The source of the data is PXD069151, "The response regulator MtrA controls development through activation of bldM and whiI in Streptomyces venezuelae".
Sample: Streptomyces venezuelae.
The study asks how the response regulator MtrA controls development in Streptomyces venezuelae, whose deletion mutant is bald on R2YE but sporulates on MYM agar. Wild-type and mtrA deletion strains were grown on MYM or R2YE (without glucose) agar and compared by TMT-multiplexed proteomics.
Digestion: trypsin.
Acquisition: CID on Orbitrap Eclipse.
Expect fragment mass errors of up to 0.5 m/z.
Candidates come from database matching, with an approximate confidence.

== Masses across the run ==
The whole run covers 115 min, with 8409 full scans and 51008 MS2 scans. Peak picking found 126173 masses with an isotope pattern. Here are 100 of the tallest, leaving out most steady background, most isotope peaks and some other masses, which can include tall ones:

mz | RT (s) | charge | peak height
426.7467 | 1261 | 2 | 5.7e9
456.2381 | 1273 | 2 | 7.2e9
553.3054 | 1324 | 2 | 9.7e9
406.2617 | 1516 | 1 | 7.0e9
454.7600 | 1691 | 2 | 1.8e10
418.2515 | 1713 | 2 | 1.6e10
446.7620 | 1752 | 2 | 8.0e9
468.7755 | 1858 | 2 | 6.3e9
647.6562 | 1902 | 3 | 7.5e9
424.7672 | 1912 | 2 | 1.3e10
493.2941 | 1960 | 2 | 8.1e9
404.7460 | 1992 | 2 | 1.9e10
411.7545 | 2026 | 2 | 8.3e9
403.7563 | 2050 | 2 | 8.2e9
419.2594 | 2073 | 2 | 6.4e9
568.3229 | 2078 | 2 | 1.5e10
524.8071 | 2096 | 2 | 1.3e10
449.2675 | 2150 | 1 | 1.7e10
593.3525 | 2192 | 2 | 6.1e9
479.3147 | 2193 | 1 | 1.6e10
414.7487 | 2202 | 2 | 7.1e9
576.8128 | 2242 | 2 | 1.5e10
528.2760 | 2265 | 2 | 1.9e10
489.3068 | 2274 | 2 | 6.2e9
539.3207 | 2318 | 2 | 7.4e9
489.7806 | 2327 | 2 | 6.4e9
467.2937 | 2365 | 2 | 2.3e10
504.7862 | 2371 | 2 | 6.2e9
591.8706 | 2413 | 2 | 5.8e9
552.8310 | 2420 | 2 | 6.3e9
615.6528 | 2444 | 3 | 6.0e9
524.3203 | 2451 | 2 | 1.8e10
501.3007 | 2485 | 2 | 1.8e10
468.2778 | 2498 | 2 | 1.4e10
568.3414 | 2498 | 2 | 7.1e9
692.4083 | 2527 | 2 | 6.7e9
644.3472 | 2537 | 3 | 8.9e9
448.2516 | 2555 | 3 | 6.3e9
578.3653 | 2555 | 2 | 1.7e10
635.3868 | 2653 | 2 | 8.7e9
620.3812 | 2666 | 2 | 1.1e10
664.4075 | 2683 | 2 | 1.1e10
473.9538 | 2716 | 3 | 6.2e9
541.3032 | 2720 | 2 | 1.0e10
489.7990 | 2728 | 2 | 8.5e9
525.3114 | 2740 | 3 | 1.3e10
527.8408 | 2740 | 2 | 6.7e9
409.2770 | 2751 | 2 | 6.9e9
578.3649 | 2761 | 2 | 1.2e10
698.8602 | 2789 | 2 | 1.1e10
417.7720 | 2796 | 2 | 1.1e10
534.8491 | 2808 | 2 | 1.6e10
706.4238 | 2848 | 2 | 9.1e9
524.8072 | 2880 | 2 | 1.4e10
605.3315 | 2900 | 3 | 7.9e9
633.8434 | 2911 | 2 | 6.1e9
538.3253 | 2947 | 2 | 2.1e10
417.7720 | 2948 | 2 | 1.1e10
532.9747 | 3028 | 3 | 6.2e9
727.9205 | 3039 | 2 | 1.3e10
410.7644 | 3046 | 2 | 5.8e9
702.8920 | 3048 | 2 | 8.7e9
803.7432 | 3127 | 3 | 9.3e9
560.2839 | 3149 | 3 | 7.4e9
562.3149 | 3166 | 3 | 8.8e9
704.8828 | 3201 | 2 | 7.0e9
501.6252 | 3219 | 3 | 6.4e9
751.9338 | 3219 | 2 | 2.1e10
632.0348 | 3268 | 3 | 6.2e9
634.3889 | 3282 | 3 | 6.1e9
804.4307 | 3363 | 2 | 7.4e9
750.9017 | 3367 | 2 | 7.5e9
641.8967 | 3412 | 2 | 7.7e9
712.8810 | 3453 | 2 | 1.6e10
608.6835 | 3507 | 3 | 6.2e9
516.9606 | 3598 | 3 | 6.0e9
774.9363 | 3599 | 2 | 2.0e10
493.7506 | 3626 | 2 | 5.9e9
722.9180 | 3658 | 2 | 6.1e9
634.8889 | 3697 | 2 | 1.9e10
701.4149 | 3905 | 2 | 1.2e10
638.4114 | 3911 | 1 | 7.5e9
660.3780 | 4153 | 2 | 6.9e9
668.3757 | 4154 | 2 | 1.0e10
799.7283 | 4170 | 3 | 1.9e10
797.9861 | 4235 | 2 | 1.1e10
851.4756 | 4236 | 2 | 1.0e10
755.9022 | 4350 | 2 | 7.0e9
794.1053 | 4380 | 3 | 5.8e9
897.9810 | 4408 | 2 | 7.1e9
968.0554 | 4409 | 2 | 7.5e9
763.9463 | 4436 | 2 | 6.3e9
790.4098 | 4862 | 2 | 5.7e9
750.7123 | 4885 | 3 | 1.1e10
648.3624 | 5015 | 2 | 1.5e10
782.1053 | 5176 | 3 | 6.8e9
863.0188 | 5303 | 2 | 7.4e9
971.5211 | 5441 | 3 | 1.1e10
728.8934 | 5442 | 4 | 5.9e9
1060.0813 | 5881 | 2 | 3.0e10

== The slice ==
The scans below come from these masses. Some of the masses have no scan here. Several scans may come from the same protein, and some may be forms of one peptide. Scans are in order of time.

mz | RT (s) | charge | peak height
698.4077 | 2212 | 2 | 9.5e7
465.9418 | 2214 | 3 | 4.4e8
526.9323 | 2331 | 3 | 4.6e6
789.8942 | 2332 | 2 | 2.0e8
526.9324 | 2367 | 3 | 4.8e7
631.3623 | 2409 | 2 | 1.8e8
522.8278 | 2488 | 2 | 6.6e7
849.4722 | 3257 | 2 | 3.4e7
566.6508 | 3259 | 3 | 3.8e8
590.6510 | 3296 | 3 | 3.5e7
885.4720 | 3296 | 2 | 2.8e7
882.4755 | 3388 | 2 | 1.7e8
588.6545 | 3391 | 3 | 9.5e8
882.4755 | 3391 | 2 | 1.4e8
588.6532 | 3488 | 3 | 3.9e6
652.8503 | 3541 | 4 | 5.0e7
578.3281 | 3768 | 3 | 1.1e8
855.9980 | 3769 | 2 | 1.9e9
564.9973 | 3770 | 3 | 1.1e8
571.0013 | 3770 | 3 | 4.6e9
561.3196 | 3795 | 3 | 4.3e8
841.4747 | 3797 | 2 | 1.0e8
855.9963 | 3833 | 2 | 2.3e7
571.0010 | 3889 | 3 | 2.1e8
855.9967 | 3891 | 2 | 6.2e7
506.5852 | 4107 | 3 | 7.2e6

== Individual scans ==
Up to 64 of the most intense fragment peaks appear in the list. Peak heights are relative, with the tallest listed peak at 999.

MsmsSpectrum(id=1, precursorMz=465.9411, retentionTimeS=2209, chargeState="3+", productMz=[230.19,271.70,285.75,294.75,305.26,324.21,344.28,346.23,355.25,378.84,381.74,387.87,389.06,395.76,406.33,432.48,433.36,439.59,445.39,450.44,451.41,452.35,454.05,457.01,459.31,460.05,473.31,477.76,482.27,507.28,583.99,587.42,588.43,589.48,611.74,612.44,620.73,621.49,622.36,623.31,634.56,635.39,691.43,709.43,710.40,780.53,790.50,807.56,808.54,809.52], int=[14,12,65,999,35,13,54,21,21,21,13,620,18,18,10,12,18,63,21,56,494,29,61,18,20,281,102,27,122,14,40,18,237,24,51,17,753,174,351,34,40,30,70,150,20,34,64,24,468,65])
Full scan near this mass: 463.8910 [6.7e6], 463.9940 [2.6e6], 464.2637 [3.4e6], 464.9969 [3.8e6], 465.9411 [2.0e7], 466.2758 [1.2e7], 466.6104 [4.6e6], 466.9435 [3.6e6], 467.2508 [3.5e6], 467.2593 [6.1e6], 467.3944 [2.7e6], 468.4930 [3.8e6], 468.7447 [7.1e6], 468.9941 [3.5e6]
Best candidate: [TMTpro]-TTDSVHK[TMTpro]
Est. probability: 0.99
From: Arginine biosynthesis bifunctional protein ArgJ (argJ, A0A5P2D9A4)
Annotated peaks:
y2++: 294.75
y3++: 344.28
b4-H2O++: 346.23
b4++: 355.25
y4++: 387.87
y5++: 445.39
y1: 451.41
y1 M+1: 452.35
precursor-H2O+++: 460.05
b6++: 473.31
y2: 588.43
y2 M+1: 589.48
b3: 622.36
b3 M+1: 623.31
b4-H2O: 691.43
b4: 709.43
b4 M+1: 710.40
b5-H2O: 790.50
b5: 808.54
b5 M+1: 809.52

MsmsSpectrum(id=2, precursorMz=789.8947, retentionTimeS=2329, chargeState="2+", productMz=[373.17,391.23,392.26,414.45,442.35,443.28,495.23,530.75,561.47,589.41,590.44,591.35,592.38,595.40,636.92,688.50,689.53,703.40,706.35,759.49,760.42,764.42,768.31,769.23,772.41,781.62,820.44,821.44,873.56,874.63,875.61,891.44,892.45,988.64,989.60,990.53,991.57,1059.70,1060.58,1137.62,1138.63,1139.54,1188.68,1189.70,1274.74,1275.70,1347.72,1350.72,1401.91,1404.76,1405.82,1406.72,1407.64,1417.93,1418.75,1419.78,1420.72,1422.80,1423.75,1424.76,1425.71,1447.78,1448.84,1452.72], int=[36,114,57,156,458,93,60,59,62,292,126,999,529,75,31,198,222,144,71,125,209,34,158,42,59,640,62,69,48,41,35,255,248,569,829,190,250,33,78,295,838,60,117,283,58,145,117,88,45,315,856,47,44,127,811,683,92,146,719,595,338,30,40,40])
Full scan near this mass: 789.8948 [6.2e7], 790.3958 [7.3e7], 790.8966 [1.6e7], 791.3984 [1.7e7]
Best candidate: [TMTpro]-HFVANDAETDR
Est. probability: 0.99
From: Glycosyl hydrolase (DEJ49_10760, A0A5P2CF77)
Annotated peaks:
y3-H2O: 373.17
y3: 391.23
a1: 414.45
b1: 442.35
b1 M+1: 443.28
a2: 561.47
b2: 589.41
b2 M+1: 590.44
y5: 591.35
b3: 688.50
y6: 706.35
b4: 759.49
y7: 820.44
b5: 873.56
y8: 891.44
b6: 988.64
y9: 990.53
b7: 1059.70
y10: 1137.62
b8: 1188.68
b10: 1404.76

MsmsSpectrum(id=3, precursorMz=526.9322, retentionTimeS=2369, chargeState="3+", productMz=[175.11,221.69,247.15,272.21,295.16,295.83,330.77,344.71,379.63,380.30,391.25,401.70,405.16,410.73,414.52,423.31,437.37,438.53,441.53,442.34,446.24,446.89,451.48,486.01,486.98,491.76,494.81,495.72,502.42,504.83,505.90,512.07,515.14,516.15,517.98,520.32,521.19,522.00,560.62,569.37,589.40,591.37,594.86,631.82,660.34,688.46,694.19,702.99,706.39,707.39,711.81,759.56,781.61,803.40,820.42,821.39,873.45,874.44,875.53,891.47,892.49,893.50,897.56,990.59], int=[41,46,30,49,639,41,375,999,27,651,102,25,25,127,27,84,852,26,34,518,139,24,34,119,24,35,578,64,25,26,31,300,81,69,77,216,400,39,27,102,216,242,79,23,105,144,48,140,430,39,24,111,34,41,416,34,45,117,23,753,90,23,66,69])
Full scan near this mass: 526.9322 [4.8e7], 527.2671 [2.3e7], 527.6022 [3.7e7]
Same neutral mass as scan 2, at another charge. Recurring here: that scan's b3, b4, y3, y5, y6, y7, y8 and y9.
Best candidate: [TMTpro]-HFVANDAETDR
Est. probability: 0.99
From: Glycosyl hydrolase (DEJ49_10760, A0A5P2CF77)
Annotated peaks:
y1: 175.11
b1++: 221.69
y2-H2O: 272.21
b2++: 295.16
b3++ or y6-H2O++: 344.71
b4++: 380.30
y3: 391.25
y7++: 410.73
b5++: 437.37
b1: 442.34
y8++: 446.24
b6-H2O++: 486.01
b6++: 494.81
y4: 520.32
precursor-H2O+++: 521.19
y10++: 569.37
b2: 589.40
y5: 591.37
b8++: 594.86
b3: 688.46
b10++: 702.99
y6: 706.39
y6 M+1: 707.39
b4: 759.56
y7-NH3: 803.40
y7: 820.42
y7 M+1: 821.39
y8-NH3: 874.44
y8-NH3 M+1: 875.53
y8: 891.47
y8 M+1: 892.49
y9: 990.59

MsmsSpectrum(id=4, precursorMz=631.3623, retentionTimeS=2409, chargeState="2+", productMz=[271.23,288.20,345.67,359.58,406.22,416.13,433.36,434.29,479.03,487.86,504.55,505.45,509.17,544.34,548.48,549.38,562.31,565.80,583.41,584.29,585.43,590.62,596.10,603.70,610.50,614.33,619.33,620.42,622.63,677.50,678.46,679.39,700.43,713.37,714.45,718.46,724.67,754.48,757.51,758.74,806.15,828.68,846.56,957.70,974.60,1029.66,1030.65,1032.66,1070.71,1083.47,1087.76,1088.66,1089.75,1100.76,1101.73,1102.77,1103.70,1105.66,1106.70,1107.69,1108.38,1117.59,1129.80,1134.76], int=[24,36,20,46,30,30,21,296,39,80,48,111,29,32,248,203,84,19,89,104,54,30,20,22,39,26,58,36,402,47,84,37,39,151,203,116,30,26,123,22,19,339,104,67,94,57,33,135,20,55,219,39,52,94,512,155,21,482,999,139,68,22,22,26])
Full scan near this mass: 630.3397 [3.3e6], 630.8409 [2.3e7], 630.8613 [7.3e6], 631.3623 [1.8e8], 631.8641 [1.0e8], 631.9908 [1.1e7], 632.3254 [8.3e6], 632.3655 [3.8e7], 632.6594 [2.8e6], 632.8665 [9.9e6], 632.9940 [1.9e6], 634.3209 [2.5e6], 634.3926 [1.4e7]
Best candidate: [TMTpro]-EAGGVQQIR
Est. probability: 0.99
From: GerMN domain-containing protein (DEJ46_24575, A0A5P2B392)
Annotated peaks:
y2-NH3: 271.23
y2: 288.20
b1: 434.29
b2: 505.45
b3: 562.31
b4: 619.33
precursor-H2O++: 622.63
b5: 718.46
y7: 757.51
y8: 828.68
b6: 846.56
b7-NH3: 957.70
b7: 974.60
b8-NH3: 1070.71
b8: 1087.76
b8 M+1: 1088.66

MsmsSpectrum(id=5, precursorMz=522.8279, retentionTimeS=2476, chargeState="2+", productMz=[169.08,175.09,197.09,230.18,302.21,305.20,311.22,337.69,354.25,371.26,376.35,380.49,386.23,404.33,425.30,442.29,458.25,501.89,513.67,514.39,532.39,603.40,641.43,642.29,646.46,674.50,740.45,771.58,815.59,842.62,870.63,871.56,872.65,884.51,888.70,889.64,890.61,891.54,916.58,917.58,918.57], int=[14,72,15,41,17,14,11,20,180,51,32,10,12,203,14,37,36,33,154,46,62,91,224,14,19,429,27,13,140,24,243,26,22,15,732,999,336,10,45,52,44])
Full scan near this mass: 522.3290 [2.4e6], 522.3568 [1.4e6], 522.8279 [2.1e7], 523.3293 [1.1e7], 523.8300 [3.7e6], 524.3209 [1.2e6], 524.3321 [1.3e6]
Best candidate: [TMTpro]-VQAAPVR
Est. probability: 0.95
From: Arginine biosynthesis bifunctional protein ArgJ (argJ, A0A5P2D9A4)
Annotated peaks:
y1: 175.09
y3-NH3: 354.25
y3: 371.26
a1: 376.35
b1: 404.33
y4: 442.29
precursor-H2O++: 513.67
b2-H2O: 514.39
b2: 532.39
b3: 603.40
y6: 641.43
y6 M+1: 642.29
b4: 674.50
a6: 842.62
b6: 870.63
b6 M+1: 871.56

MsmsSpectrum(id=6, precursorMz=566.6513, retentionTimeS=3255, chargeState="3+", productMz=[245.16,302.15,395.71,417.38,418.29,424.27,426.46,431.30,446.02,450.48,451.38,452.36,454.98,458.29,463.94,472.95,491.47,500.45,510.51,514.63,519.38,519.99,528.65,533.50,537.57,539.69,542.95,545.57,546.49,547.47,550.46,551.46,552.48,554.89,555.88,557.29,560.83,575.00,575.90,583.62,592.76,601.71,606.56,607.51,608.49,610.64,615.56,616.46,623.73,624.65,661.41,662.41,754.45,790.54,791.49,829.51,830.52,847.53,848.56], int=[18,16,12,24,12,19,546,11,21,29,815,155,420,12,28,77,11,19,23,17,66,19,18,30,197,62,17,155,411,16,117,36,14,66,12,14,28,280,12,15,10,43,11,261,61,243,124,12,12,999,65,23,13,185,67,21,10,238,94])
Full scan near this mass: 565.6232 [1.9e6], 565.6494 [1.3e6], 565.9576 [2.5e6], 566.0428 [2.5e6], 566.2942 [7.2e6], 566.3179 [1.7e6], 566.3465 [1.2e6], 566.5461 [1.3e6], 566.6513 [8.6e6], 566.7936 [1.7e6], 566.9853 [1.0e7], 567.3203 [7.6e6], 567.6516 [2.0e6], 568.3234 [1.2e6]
Best candidate: [TMTpro]-LDQEGPM[Oxidation]GVK[TMTpro]
Est. probability: 0.99
From: MarR family transcriptional regulator (DEJ46_14265, A0A5P2AQ31)
Annotated peaks:
y5++: 426.46
y1: 451.38
y1 M+1: 452.36
y6++: 454.98
b6-H2O++: 463.94
b6++: 472.95
y7-H2O++: 510.51
y7++: 519.38
b7-H2O++: 537.57
b7++: 546.49
y2: 550.46
y2 M+1: 551.46
b8++: 575.00
y3: 607.51
y3 M+1: 608.49
b9-H2O++: 615.56
b9++: 624.65
b3: 661.41
b3 M+1: 662.41
b4: 790.54
b4 M+1: 791.49
b5-H2O: 829.51
b5-H2O M+1: 830.52
b5: 847.53
b5 M+1: 848.56

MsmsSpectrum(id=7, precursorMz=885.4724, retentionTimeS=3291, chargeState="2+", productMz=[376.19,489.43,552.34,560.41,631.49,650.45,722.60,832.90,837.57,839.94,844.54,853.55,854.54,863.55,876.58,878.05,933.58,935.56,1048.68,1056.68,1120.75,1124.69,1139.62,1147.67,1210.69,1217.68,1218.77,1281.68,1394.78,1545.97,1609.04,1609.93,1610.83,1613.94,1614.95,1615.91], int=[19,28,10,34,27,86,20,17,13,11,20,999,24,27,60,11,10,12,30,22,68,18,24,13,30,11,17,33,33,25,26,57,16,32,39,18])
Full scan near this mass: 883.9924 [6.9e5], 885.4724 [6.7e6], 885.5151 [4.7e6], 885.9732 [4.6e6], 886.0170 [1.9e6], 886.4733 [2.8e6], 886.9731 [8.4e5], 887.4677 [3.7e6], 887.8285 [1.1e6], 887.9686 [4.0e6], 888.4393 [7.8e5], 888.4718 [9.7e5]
Best candidate: [TMTpro]-ALAAGM[Oxidation]GIDSSTVTR
Est. probability: 0.99
From: MarR family transcriptional regulator (DEJ46_14265, A0A5P2AQ31)
Annotated peaks:
b2: 489.43
b3: 560.41
b4: 631.49
y6: 650.45
precursor-H2O++: 876.58
b9: 1120.75
y11: 1139.62
y12: 1210.69
y13: 1281.68
y14: 1394.78

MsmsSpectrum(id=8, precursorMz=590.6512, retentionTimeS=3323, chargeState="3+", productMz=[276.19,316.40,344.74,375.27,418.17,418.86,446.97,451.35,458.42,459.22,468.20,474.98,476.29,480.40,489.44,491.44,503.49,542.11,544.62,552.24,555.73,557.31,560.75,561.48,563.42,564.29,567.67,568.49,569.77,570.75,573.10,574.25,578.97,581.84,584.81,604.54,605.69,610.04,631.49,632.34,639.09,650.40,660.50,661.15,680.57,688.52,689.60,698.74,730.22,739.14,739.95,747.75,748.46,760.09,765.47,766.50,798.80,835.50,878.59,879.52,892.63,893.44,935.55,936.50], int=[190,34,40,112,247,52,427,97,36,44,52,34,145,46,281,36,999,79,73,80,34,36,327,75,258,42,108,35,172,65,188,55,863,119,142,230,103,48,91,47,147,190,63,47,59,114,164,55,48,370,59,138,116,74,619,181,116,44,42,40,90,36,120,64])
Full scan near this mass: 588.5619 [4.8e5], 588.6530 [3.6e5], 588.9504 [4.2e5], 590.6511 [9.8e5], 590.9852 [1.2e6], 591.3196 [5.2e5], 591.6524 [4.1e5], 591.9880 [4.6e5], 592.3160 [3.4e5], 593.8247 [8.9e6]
The same neutral mass as scan 7, in a different charge state. The peaks in common include that scan's b2, b4 and y6.
Best candidate: [TMTpro]-ALAAGM[Oxidation]GIDSSTVTR
Est. probability: 0.99
From: MarR family transcriptional regulator (DEJ46_14265, A0A5P2AQ31)
Annotated peaks:
y2: 276.19
y3: 375.27
b7++: 446.97
y4-H2O: 458.42
y4: 476.29
b2: 489.44
b8++: 503.49
b9++: 560.75
y5: 563.42
y5 M+1: 564.29
precursor-H2O+++: 584.81
b10++: 604.54
b4: 631.49
b4 M+1: 632.34
b11-H2O++: 639.09
y6: 650.40
a5: 660.50
b5: 688.52
b12-H2O++ or y14-NH3++: 689.60
b13-H2O++: 739.14
y7: 765.47
y7 M+1: 766.50
b14++: 798.80
b6: 835.50
y8: 878.59
b7: 892.63
b7 M+1: 893.44
y9: 935.55
y9 M+1: 936.50

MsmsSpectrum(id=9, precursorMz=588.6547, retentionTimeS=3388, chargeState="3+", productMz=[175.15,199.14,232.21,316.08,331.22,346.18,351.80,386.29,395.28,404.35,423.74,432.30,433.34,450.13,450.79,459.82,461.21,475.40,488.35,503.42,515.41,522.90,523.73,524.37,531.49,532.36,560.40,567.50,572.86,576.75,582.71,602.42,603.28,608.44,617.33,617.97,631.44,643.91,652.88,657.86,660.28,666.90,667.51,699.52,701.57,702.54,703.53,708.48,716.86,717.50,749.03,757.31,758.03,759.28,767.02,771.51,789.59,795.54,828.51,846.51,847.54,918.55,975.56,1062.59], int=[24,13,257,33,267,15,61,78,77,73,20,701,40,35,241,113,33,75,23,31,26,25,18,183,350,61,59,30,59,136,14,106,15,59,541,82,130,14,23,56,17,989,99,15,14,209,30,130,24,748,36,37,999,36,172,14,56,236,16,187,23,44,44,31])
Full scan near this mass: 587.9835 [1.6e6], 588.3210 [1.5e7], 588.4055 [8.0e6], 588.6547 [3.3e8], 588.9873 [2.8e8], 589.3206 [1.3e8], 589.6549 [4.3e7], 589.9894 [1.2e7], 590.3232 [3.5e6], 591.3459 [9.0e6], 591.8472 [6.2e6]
Best candidate: [TMTpro]-VVGAASEQ[Deamidated]DAVTVGR
Est. probability: 0.98
From: a variant or close relative of Arginine biosynthesis bifunctional protein ArgJ (argJ, A0A5P2D9A4)
Annotated peaks:
y1: 175.15
y2: 232.21
y3: 331.22
b1: 404.35
y4: 432.30
y4 M+1: 433.34
b7-H2O++: 450.79
b7++: 459.82
a2: 475.40
y9++: 488.35
b2: 503.42
b8-H2O++: 515.41
y10-H2O++: 522.90
b8++: 524.37
y5: 531.49
b3: 560.40
y11++: 567.50
b9-H2O++: 572.86
y6: 602.42
y6 M+1: 603.28
b10-H2O++: 608.44
b10++: 617.33
b4 or y13++: 631.44
b11-H2O++: 657.86
b11++: 666.90
b5: 702.54
b5 M+1: 703.53
b12-H2O++: 708.48
y7 or b12++: 717.50
b13-H2O++: 758.03
b13++: 767.02
b6: 789.59
b14++: 795.54
y8: 846.51
y8 M+1: 847.54
b7: 918.55
y9: 975.56
y10: 1062.59

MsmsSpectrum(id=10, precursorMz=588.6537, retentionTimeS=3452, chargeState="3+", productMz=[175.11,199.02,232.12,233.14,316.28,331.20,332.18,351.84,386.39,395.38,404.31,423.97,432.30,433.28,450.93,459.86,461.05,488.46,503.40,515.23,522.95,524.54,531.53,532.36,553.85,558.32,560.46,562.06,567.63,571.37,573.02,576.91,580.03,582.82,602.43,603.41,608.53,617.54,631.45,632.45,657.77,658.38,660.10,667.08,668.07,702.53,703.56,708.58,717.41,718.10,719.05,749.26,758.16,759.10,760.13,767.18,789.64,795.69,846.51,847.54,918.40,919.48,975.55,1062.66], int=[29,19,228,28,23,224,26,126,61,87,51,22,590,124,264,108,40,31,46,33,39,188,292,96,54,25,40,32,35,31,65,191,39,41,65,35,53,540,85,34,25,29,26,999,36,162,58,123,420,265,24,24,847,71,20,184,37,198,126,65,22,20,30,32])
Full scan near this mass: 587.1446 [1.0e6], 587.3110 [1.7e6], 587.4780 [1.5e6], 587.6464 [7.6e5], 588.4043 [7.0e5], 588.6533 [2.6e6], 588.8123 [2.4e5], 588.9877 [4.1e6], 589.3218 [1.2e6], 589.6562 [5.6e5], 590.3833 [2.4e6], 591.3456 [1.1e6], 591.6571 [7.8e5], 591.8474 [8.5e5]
Best candidate: [TMTpro]-VVGAASEEDAVTVGR
Est. probability: 0.99
From: Arginine biosynthesis bifunctional protein ArgJ (argJ, A0A5P2D9A4)
Annotated peaks:
y1: 175.11
y2: 232.12
y3: 331.20
b5++: 351.84
b6++: 395.38
b1: 404.31
y8++: 423.97
y4: 432.30
y4 M+1: 433.28
b7-H2O++: 450.93
b7++: 459.86
y9++: 488.46
b2: 503.40
b8++: 524.54
y5 or y10++: 531.53
b3: 560.46
y6: 602.43
b10++: 617.54
b4 or y13++: 631.45
b11++: 667.08
b5: 702.53
b5 M+1: 703.56
b12-H2O++: 708.58
y7 or b12++: 717.41
b13-H2O++: 758.16
b13++: 767.18
b6: 789.64
b14++: 795.69
y8: 846.51
y8 M+1: 847.54
y9: 975.55
y10: 1062.66

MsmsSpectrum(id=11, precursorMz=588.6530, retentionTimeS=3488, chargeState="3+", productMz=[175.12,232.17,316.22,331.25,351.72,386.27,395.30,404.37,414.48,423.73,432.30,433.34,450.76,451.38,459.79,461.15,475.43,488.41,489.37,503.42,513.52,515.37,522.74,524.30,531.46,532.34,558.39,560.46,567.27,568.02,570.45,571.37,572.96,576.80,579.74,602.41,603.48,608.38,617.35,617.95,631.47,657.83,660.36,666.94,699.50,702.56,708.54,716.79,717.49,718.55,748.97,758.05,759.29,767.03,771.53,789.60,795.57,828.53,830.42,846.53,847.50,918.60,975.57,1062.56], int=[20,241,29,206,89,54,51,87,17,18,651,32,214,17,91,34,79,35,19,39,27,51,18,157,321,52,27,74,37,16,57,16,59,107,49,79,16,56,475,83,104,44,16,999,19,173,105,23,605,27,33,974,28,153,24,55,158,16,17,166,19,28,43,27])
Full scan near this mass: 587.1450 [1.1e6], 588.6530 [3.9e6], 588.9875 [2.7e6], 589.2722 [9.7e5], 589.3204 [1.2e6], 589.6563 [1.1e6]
The same precursor as scan 10. The peaks in common include scan 10's y2, y3, y4, y6, y8, y9, y9++ and y10.
Best candidate: [TMTpro]-VVGAASEEDAVTVGR
Est. probability: 0.99
From: Arginine biosynthesis bifunctional protein ArgJ (argJ, A0A5P2D9A4)
Annotated peaks:
y1: 175.12
y2: 232.17
y3: 331.25
b5++: 351.72
b1: 404.37
y4: 432.30
y4 M+1: 433.34
b7-H2O++: 450.76
b7++: 459.79
a2: 475.43
y9++: 488.41
b2: 503.42
b8-H2O++: 515.37
b8++: 524.30
y5: 531.46
y5 M+1: 532.34
y11-H2O++: 558.39
b3: 560.46
y11++: 567.27
b9-H2O++: 572.96
y6: 602.41
y6 M+1: 603.48
b10-H2O++: 608.38
b10++: 617.35
b4 or y13++: 631.47
b11++: 666.94
b5: 702.56
b12-H2O++: 708.54
y7 or b12++: 717.49
b13-H2O++: 758.05
b13++: 767.03
b6-H2O: 771.53
b6: 789.60
b14++: 795.57
y8: 846.53
y8 M+1: 847.50
b7: 918.60
y9: 975.57
y10: 1062.56

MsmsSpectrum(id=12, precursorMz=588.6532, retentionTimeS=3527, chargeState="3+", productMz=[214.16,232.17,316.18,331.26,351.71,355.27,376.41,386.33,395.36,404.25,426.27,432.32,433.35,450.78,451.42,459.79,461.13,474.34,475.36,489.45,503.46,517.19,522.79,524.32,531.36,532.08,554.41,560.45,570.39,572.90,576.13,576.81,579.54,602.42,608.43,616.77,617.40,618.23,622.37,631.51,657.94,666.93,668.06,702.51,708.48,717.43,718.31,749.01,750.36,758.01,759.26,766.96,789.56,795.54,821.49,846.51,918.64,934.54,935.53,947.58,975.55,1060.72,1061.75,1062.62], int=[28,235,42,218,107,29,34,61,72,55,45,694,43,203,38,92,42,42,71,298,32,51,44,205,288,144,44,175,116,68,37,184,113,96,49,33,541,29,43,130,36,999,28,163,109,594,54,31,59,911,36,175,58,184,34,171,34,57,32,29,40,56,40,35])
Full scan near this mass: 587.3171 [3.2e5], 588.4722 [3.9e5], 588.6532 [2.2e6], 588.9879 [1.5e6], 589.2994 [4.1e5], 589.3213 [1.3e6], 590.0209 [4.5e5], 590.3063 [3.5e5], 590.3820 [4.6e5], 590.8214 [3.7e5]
The same precursor as scan 9, but 2 min later. Recurring here: scan 9's b14++, y2, y3, y4, y5, y6, y8 and y9.
Best candidate: [TMTpro]-VVGAASEQ[Deamidated]DAVTVGR
Est. probability: 0.98
From: a variant or close relative of Arginine biosynthesis bifunctional protein ArgJ (argJ, A0A5P2D9A4)
Annotated peaks:
y2-H2O: 214.16
y2: 232.17
y3: 331.26
a1: 376.41
b1: 404.25
y4: 432.32
y4 M+1: 433.35
b7-H2O++: 450.78
b7++: 459.79
a2: 475.36
b2: 503.46
b8++: 524.32
y5: 531.36
y10++: 532.08
b3: 560.45
y6: 602.42
b10++: 617.40
y13++ or b4: 631.51
b11-H2O++: 657.94
b11++: 666.93
b5: 702.51
b12-H2O++: 708.48
y7 or b12++: 717.43
b13-H2O++: 758.01
b13++: 766.96
b6: 789.56
b14++: 795.54
y8: 846.51
b7: 918.64
y9: 975.55

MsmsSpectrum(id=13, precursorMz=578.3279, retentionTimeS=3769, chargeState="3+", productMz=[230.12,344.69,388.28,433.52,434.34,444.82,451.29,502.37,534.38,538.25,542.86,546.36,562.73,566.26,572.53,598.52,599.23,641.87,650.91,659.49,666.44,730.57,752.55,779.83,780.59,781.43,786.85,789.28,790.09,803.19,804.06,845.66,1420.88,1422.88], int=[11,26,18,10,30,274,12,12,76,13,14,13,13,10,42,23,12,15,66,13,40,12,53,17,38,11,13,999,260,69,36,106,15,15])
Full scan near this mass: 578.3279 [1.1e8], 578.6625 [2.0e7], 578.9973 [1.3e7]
Best candidate: none found

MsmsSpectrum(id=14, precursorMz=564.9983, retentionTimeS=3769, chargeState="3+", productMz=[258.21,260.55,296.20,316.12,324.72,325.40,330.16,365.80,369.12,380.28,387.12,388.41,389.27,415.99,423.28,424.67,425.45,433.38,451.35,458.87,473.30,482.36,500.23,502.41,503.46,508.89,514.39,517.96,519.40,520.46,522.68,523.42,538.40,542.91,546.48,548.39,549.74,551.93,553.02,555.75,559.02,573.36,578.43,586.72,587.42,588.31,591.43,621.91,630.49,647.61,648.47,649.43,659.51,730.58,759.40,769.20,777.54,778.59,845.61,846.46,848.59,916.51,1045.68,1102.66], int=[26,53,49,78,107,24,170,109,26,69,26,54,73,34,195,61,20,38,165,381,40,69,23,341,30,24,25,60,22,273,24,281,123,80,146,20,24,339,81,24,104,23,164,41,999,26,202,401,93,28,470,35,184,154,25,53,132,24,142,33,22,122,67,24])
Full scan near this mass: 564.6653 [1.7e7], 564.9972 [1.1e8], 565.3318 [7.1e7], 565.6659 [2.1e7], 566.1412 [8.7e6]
Best candidate: [TMTpro]-QLIADAEGAS[Dehydrated]K[TMTpro]
Est. probability: 0.90
From: Arginine biosynthesis bifunctional protein ArgJ (argJ, A0A5P2D9A4)
Annotated peaks:
y4++: 324.72
b4++: 365.80
y5++: 389.27
b5++: 423.28
y1: 451.35
b6++: 458.87
y7++: 482.36
y2-H2O: 502.41
y8-H2O++: 508.89
b7-H2O++: 514.39
y8++: 517.96
y2: 520.46
b7++: 523.42
b8-H2O++: 542.91
b2: 546.48
b8++: 551.93
precursor-H2O+++: 559.02
b9-H2O++: 578.43
b9++: 587.42
y3: 591.43
b10++: 621.91
y4-H2O: 630.49
y4: 648.47
y4 M+1: 649.43
b3: 659.51
b4: 730.58
y5: 777.54
y5 M+1: 778.59
b5: 845.61
b5 M+1: 846.46
y6: 848.59
b6: 916.51
b7: 1045.68
b8: 1102.66

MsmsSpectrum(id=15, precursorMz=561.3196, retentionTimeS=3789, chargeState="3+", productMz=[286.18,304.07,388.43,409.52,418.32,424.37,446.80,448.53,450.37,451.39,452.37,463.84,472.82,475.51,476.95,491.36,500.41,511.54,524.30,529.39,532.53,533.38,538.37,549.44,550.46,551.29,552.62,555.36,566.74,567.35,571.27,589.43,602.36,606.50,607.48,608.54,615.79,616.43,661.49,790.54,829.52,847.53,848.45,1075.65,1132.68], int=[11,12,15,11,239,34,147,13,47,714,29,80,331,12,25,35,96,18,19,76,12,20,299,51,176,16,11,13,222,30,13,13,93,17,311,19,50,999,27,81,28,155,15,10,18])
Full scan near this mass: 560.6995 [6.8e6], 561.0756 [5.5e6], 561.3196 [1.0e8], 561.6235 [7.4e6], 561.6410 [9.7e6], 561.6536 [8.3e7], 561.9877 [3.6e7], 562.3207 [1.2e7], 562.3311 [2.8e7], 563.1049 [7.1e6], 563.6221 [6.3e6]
Against scan 6, this peptide measures about 16.00 Da lighter. Shared peaks include scan 6's b3, b4, b5, b6++, y1, y2 and y3. Shifted by that mass, divided by the ion's charge: that scan's b7++ to 538.37, b9++ to 616.43, y6++ to 446.80.
Best candidate: [TMTpro]-LDQEGPMGVK[TMTpro]
Est. probability: 0.99
From: MarR family transcriptional regulator (DEJ46_14265, A0A5P2AQ31)
Annotated peaks:
b1 or y5++: 418.32
b5++: 424.37
y6++: 446.80
y1: 451.39
y1 M+1: 452.37
b6-H2O++: 463.84
b6++: 472.82
b7-H2O++: 529.39
b7++: 538.37
y2: 550.46
y2 M+1: 551.29
y3: 607.48
y3 M+1: 608.54
b9++: 616.43
b3: 661.49
b4: 790.54
b5-H2O: 829.52
b5: 847.53
b5 M+1: 848.45
b7: 1075.65

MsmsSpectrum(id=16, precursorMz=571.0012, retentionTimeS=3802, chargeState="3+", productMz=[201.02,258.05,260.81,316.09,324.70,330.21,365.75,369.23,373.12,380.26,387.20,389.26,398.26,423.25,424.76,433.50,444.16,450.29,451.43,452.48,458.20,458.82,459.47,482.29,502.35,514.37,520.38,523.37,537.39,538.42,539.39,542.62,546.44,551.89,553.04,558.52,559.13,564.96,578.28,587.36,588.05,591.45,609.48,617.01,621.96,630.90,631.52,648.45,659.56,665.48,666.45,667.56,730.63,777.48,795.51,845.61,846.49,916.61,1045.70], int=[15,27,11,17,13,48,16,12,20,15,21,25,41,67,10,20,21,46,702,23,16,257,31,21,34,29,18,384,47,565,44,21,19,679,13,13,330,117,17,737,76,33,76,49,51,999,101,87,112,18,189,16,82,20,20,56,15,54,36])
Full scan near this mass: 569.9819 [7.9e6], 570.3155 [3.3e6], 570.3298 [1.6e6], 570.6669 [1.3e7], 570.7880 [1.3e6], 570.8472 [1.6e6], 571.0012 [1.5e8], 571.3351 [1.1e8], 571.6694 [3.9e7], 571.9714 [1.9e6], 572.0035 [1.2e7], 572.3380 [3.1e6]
Compared with scan 14, this peptide measures about 18.01 Da heavier. The peaks in common include scan 14's b5++, b6, b6++, b7, b7++, b8++, b9++ and y1. Moved by the same mass, divided by the ion's charge: scan 14's b10++ to 630.90, y2 to 538.42, y3 to 609.48, y4 to 666.45, y5 to 795.51.
Best candidate: [TMTpro]-QLIADAEGASK[TMTpro]
Est. probability: 0.99
From: Arginine biosynthesis bifunctional protein ArgJ (argJ, A0A5P2D9A4)
Annotated peaks:
y5++: 398.26
b5++: 423.25
y1: 451.43
y1 M+1: 452.48
b6++: 458.82
b7-H2O++: 514.37
b7++: 523.37
y2: 538.42
y2 M+1: 539.39
b8++: 551.89
precursor-H2O+++: 564.96
b9++: 587.36
y3-H2O: 591.45
y3: 609.48
b10-H2O++: 621.96
b10++: 630.90
y4-H2O: 648.45
b3: 659.56
y4: 666.45
y4 M+1: 667.56
b4: 730.63
y5: 795.51
b5: 845.61
b5 M+1: 846.49
b6: 916.61
b7: 1045.70

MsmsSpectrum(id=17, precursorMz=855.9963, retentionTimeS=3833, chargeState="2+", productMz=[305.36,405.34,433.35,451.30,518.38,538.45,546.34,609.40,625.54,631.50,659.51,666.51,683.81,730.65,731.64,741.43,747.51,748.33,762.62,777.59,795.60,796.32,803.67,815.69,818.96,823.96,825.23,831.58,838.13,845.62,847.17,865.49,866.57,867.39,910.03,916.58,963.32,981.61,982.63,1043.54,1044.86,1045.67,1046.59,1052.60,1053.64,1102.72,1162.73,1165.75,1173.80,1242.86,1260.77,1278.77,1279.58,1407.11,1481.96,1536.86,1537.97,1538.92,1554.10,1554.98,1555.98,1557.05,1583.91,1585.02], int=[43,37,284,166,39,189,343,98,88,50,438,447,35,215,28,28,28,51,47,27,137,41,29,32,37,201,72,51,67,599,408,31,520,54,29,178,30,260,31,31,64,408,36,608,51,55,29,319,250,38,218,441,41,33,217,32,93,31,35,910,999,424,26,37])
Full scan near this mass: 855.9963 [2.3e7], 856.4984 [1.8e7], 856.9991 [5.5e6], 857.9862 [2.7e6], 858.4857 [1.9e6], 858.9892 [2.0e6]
The same neutral mass as scan 16, at another charge. The peaks in common include that scan's b5, b6, b7, y1, y2, y3, y4 and y5.
Best candidate: [TMTpro]-QLIADAEGASK[TMTpro]
Est. probability: 0.99
From: Arginine biosynthesis bifunctional protein ArgJ (argJ, A0A5P2D9A4)
Annotated peaks:
a1: 405.34
b1: 433.35
y1: 451.30
y2: 538.45
b2: 546.34
y3: 609.40
a3: 631.50
b3: 659.51
y4: 666.51
b4: 730.65
b4 M+1: 731.64
y5-H2O: 777.59
y5: 795.60
b5: 845.62
precursor-H2O++: 847.17
y6: 866.57
y6 M+1: 867.39
b6: 916.58
y7: 981.61
y7 M+1: 982.63
b7: 1045.67
b7 M+1: 1046.59
y8: 1052.60
y8 M+1: 1053.64
b8: 1102.72
y9: 1165.75
b9: 1173.80
b10-H2O: 1242.86
b10: 1260.77
y10: 1278.77
y10 M+1: 1279.58

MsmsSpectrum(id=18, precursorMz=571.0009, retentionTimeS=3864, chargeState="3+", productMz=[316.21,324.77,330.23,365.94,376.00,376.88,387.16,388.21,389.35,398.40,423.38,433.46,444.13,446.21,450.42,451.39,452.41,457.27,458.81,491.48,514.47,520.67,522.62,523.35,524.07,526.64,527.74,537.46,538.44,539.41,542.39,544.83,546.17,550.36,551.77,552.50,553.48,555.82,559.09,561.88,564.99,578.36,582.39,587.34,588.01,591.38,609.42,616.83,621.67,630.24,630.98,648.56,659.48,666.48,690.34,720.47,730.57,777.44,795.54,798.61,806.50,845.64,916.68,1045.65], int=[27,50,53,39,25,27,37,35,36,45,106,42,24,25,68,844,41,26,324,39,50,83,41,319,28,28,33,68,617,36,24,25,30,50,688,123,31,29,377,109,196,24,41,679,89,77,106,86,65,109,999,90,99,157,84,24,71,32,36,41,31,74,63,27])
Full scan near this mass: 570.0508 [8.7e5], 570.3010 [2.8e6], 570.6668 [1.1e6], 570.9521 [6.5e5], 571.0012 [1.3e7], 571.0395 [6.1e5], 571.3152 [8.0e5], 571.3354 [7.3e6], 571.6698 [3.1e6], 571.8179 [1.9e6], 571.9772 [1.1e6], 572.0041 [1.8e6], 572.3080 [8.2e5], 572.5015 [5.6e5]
The same precursor as scan 16. Shared peaks include that scan's b9++, b10++, y1, y2, y3, y4, y5 and y5++.
Best candidate: [TMTpro]-QLIADAEGASK[TMTpro]
Est. probability: 0.99
From: Arginine biosynthesis bifunctional protein ArgJ (argJ, A0A5P2D9A4)
Annotated peaks:
y5++: 398.40
b5++: 423.38
y1: 451.39
y1 M+1: 452.41
b6++: 458.81
y7++: 491.48
b7++: 523.35
y2: 538.44
y2 M+1: 539.41
b8++: 551.77
precursor-H2O+++: 564.99
b9++: 587.34
y3: 609.42
b10++: 630.98
y4-H2O: 648.56
b3: 659.48
y4: 666.48
b4: 730.57
y5: 795.54
b5: 845.64
b6: 916.68
b7: 1045.65

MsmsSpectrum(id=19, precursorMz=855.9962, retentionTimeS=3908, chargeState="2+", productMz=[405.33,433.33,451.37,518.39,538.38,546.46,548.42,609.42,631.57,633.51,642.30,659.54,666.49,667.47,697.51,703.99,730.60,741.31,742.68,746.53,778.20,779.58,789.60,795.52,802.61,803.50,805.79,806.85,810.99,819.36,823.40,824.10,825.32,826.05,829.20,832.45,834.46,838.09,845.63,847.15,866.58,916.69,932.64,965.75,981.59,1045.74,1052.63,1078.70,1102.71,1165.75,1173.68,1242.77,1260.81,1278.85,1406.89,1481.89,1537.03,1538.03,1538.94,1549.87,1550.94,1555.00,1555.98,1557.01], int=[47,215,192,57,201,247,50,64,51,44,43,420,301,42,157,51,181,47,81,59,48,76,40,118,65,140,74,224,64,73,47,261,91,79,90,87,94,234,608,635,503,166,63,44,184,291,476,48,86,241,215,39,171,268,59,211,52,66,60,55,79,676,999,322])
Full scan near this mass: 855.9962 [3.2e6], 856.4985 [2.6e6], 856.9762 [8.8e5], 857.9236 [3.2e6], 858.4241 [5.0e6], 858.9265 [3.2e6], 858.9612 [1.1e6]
Same precursor as scan 17. The peaks in common include scan 17's y3, y4, y5, y6, y7, y8, y9 and y10.
Best candidate: [TMTpro]-QLIADAEGASK[TMTpro]
Est. probability: 0.99
From: Arginine biosynthesis bifunctional protein ArgJ (argJ, A0A5P2D9A4)
Annotated peaks:
a1: 405.33
b1: 433.33
y1: 451.37
y2: 538.38
b2: 546.46
y3: 609.42
a3: 631.57
b3: 659.54
y4: 666.49
y4 M+1: 667.47
b4: 730.60
y5: 795.52
b5: 845.63
precursor-H2O++: 847.15
y6: 866.58
b6: 916.69
y7: 981.59
b7: 1045.74
y8: 1052.63
b8: 1102.71
y9: 1165.75
b9: 1173.68
b10-H2O: 1242.77
b10: 1260.81
y10: 1278.85

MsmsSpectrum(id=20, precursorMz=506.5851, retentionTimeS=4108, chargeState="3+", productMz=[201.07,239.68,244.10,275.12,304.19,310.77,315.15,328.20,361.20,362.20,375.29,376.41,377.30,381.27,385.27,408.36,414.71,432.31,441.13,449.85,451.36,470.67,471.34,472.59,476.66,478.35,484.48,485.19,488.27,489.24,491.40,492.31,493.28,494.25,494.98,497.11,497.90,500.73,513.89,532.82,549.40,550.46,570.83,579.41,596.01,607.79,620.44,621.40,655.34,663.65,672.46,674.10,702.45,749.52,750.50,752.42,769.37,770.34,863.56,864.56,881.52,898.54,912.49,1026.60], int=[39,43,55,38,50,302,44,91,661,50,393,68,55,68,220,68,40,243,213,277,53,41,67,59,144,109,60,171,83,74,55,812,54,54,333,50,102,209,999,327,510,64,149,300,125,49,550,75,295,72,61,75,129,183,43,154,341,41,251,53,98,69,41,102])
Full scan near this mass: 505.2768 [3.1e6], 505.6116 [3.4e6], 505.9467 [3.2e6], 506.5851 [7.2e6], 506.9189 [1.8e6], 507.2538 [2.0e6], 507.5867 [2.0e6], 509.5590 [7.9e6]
Best candidate: no confident match

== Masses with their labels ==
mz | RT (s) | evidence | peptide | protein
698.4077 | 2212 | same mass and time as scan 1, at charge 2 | [TMTpro]-TTDSVHK[TMTpro] | argJ
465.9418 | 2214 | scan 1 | [TMTpro]-TTDSVHK[TMTpro] | argJ
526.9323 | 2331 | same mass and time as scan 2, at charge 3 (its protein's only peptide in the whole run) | [TMTpro]-HFVANDAETDR | Glycosyl hydrolase (A0A5P2CF77) (rests on one peptide)
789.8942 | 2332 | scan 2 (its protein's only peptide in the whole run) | [TMTpro]-HFVANDAETDR | Glycosyl hydrolase (A0A5P2CF77) (rests on one peptide)
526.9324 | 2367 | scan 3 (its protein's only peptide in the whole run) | [TMTpro]-HFVANDAETDR | Glycosyl hydrolase (A0A5P2CF77) (rests on one peptide)
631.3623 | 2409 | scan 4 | [TMTpro]-EAGGVQQIR | GerMN domain-containing protein (A0A5P2B392)
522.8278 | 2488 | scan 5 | [TMTpro]-VQAAPVR | argJ
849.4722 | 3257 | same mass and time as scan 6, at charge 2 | [TMTpro]-LDQEGPM[Oxidation]GVK[TMTpro] | MarR family transcriptional regulator (A0A5P2AQ31)
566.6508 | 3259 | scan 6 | [TMTpro]-LDQEGPM[Oxidation]GVK[TMTpro] | MarR family transcriptional regulator (A0A5P2AQ31)
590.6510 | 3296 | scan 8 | [TMTpro]-ALAAGM[Oxidation]GIDSSTVTR | MarR family transcriptional regulator (A0A5P2AQ31)
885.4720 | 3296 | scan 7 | [TMTpro]-ALAAGM[Oxidation]GIDSSTVTR | MarR family transcriptional regulator (A0A5P2AQ31)
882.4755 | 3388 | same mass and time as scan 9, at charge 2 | [TMTpro]-VVGAASEQ[Deamidated]DAVTVGR | a variant or close relative of argJ
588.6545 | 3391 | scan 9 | [TMTpro]-VVGAASEQ[Deamidated]DAVTVGR | a variant or close relative of argJ
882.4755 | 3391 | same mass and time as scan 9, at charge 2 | [TMTpro]-VVGAASEQ[Deamidated]DAVTVGR | a variant or close relative of argJ
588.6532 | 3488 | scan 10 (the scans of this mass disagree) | [TMTpro]-VVGAASEEDAVTVGR | argJ
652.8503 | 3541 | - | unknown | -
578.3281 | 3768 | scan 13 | unknown | -
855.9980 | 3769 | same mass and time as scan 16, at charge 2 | [TMTpro]-QLIADAEGASK[TMTpro] | argJ
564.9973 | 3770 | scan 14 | [TMTpro]-QLIADAEGAS[Dehydrated]K[TMTpro] | argJ
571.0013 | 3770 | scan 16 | [TMTpro]-QLIADAEGASK[TMTpro] | argJ
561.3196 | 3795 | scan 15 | [TMTpro]-LDQEGPMGVK[TMTpro] | MarR family transcriptional regulator (A0A5P2AQ31)
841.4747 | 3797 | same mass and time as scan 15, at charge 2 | [TMTpro]-LDQEGPMGVK[TMTpro] | MarR family transcriptional regulator (A0A5P2AQ31)
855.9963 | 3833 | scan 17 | [TMTpro]-QLIADAEGASK[TMTpro] | argJ
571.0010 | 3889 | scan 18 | [TMTpro]-QLIADAEGASK[TMTpro] | argJ
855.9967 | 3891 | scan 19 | [TMTpro]-QLIADAEGASK[TMTpro] | argJ
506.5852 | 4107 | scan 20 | unknown | -

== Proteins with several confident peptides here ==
- Scans 1, 5, 9, 10, 11, 12, 14, 16, 17, 18 and 19: 5 peptides of Arginine biosynthesis bifunctional protein ArgJ (argJ, A0A5P2D9A4) or of its close relatives.
- Scans 6, 7, 8 and 15: 2 peptides of MarR family transcriptional regulator (DEJ46_14265, A0A5P2AQ31). These scans cover residues 50-74 of its 169 residues.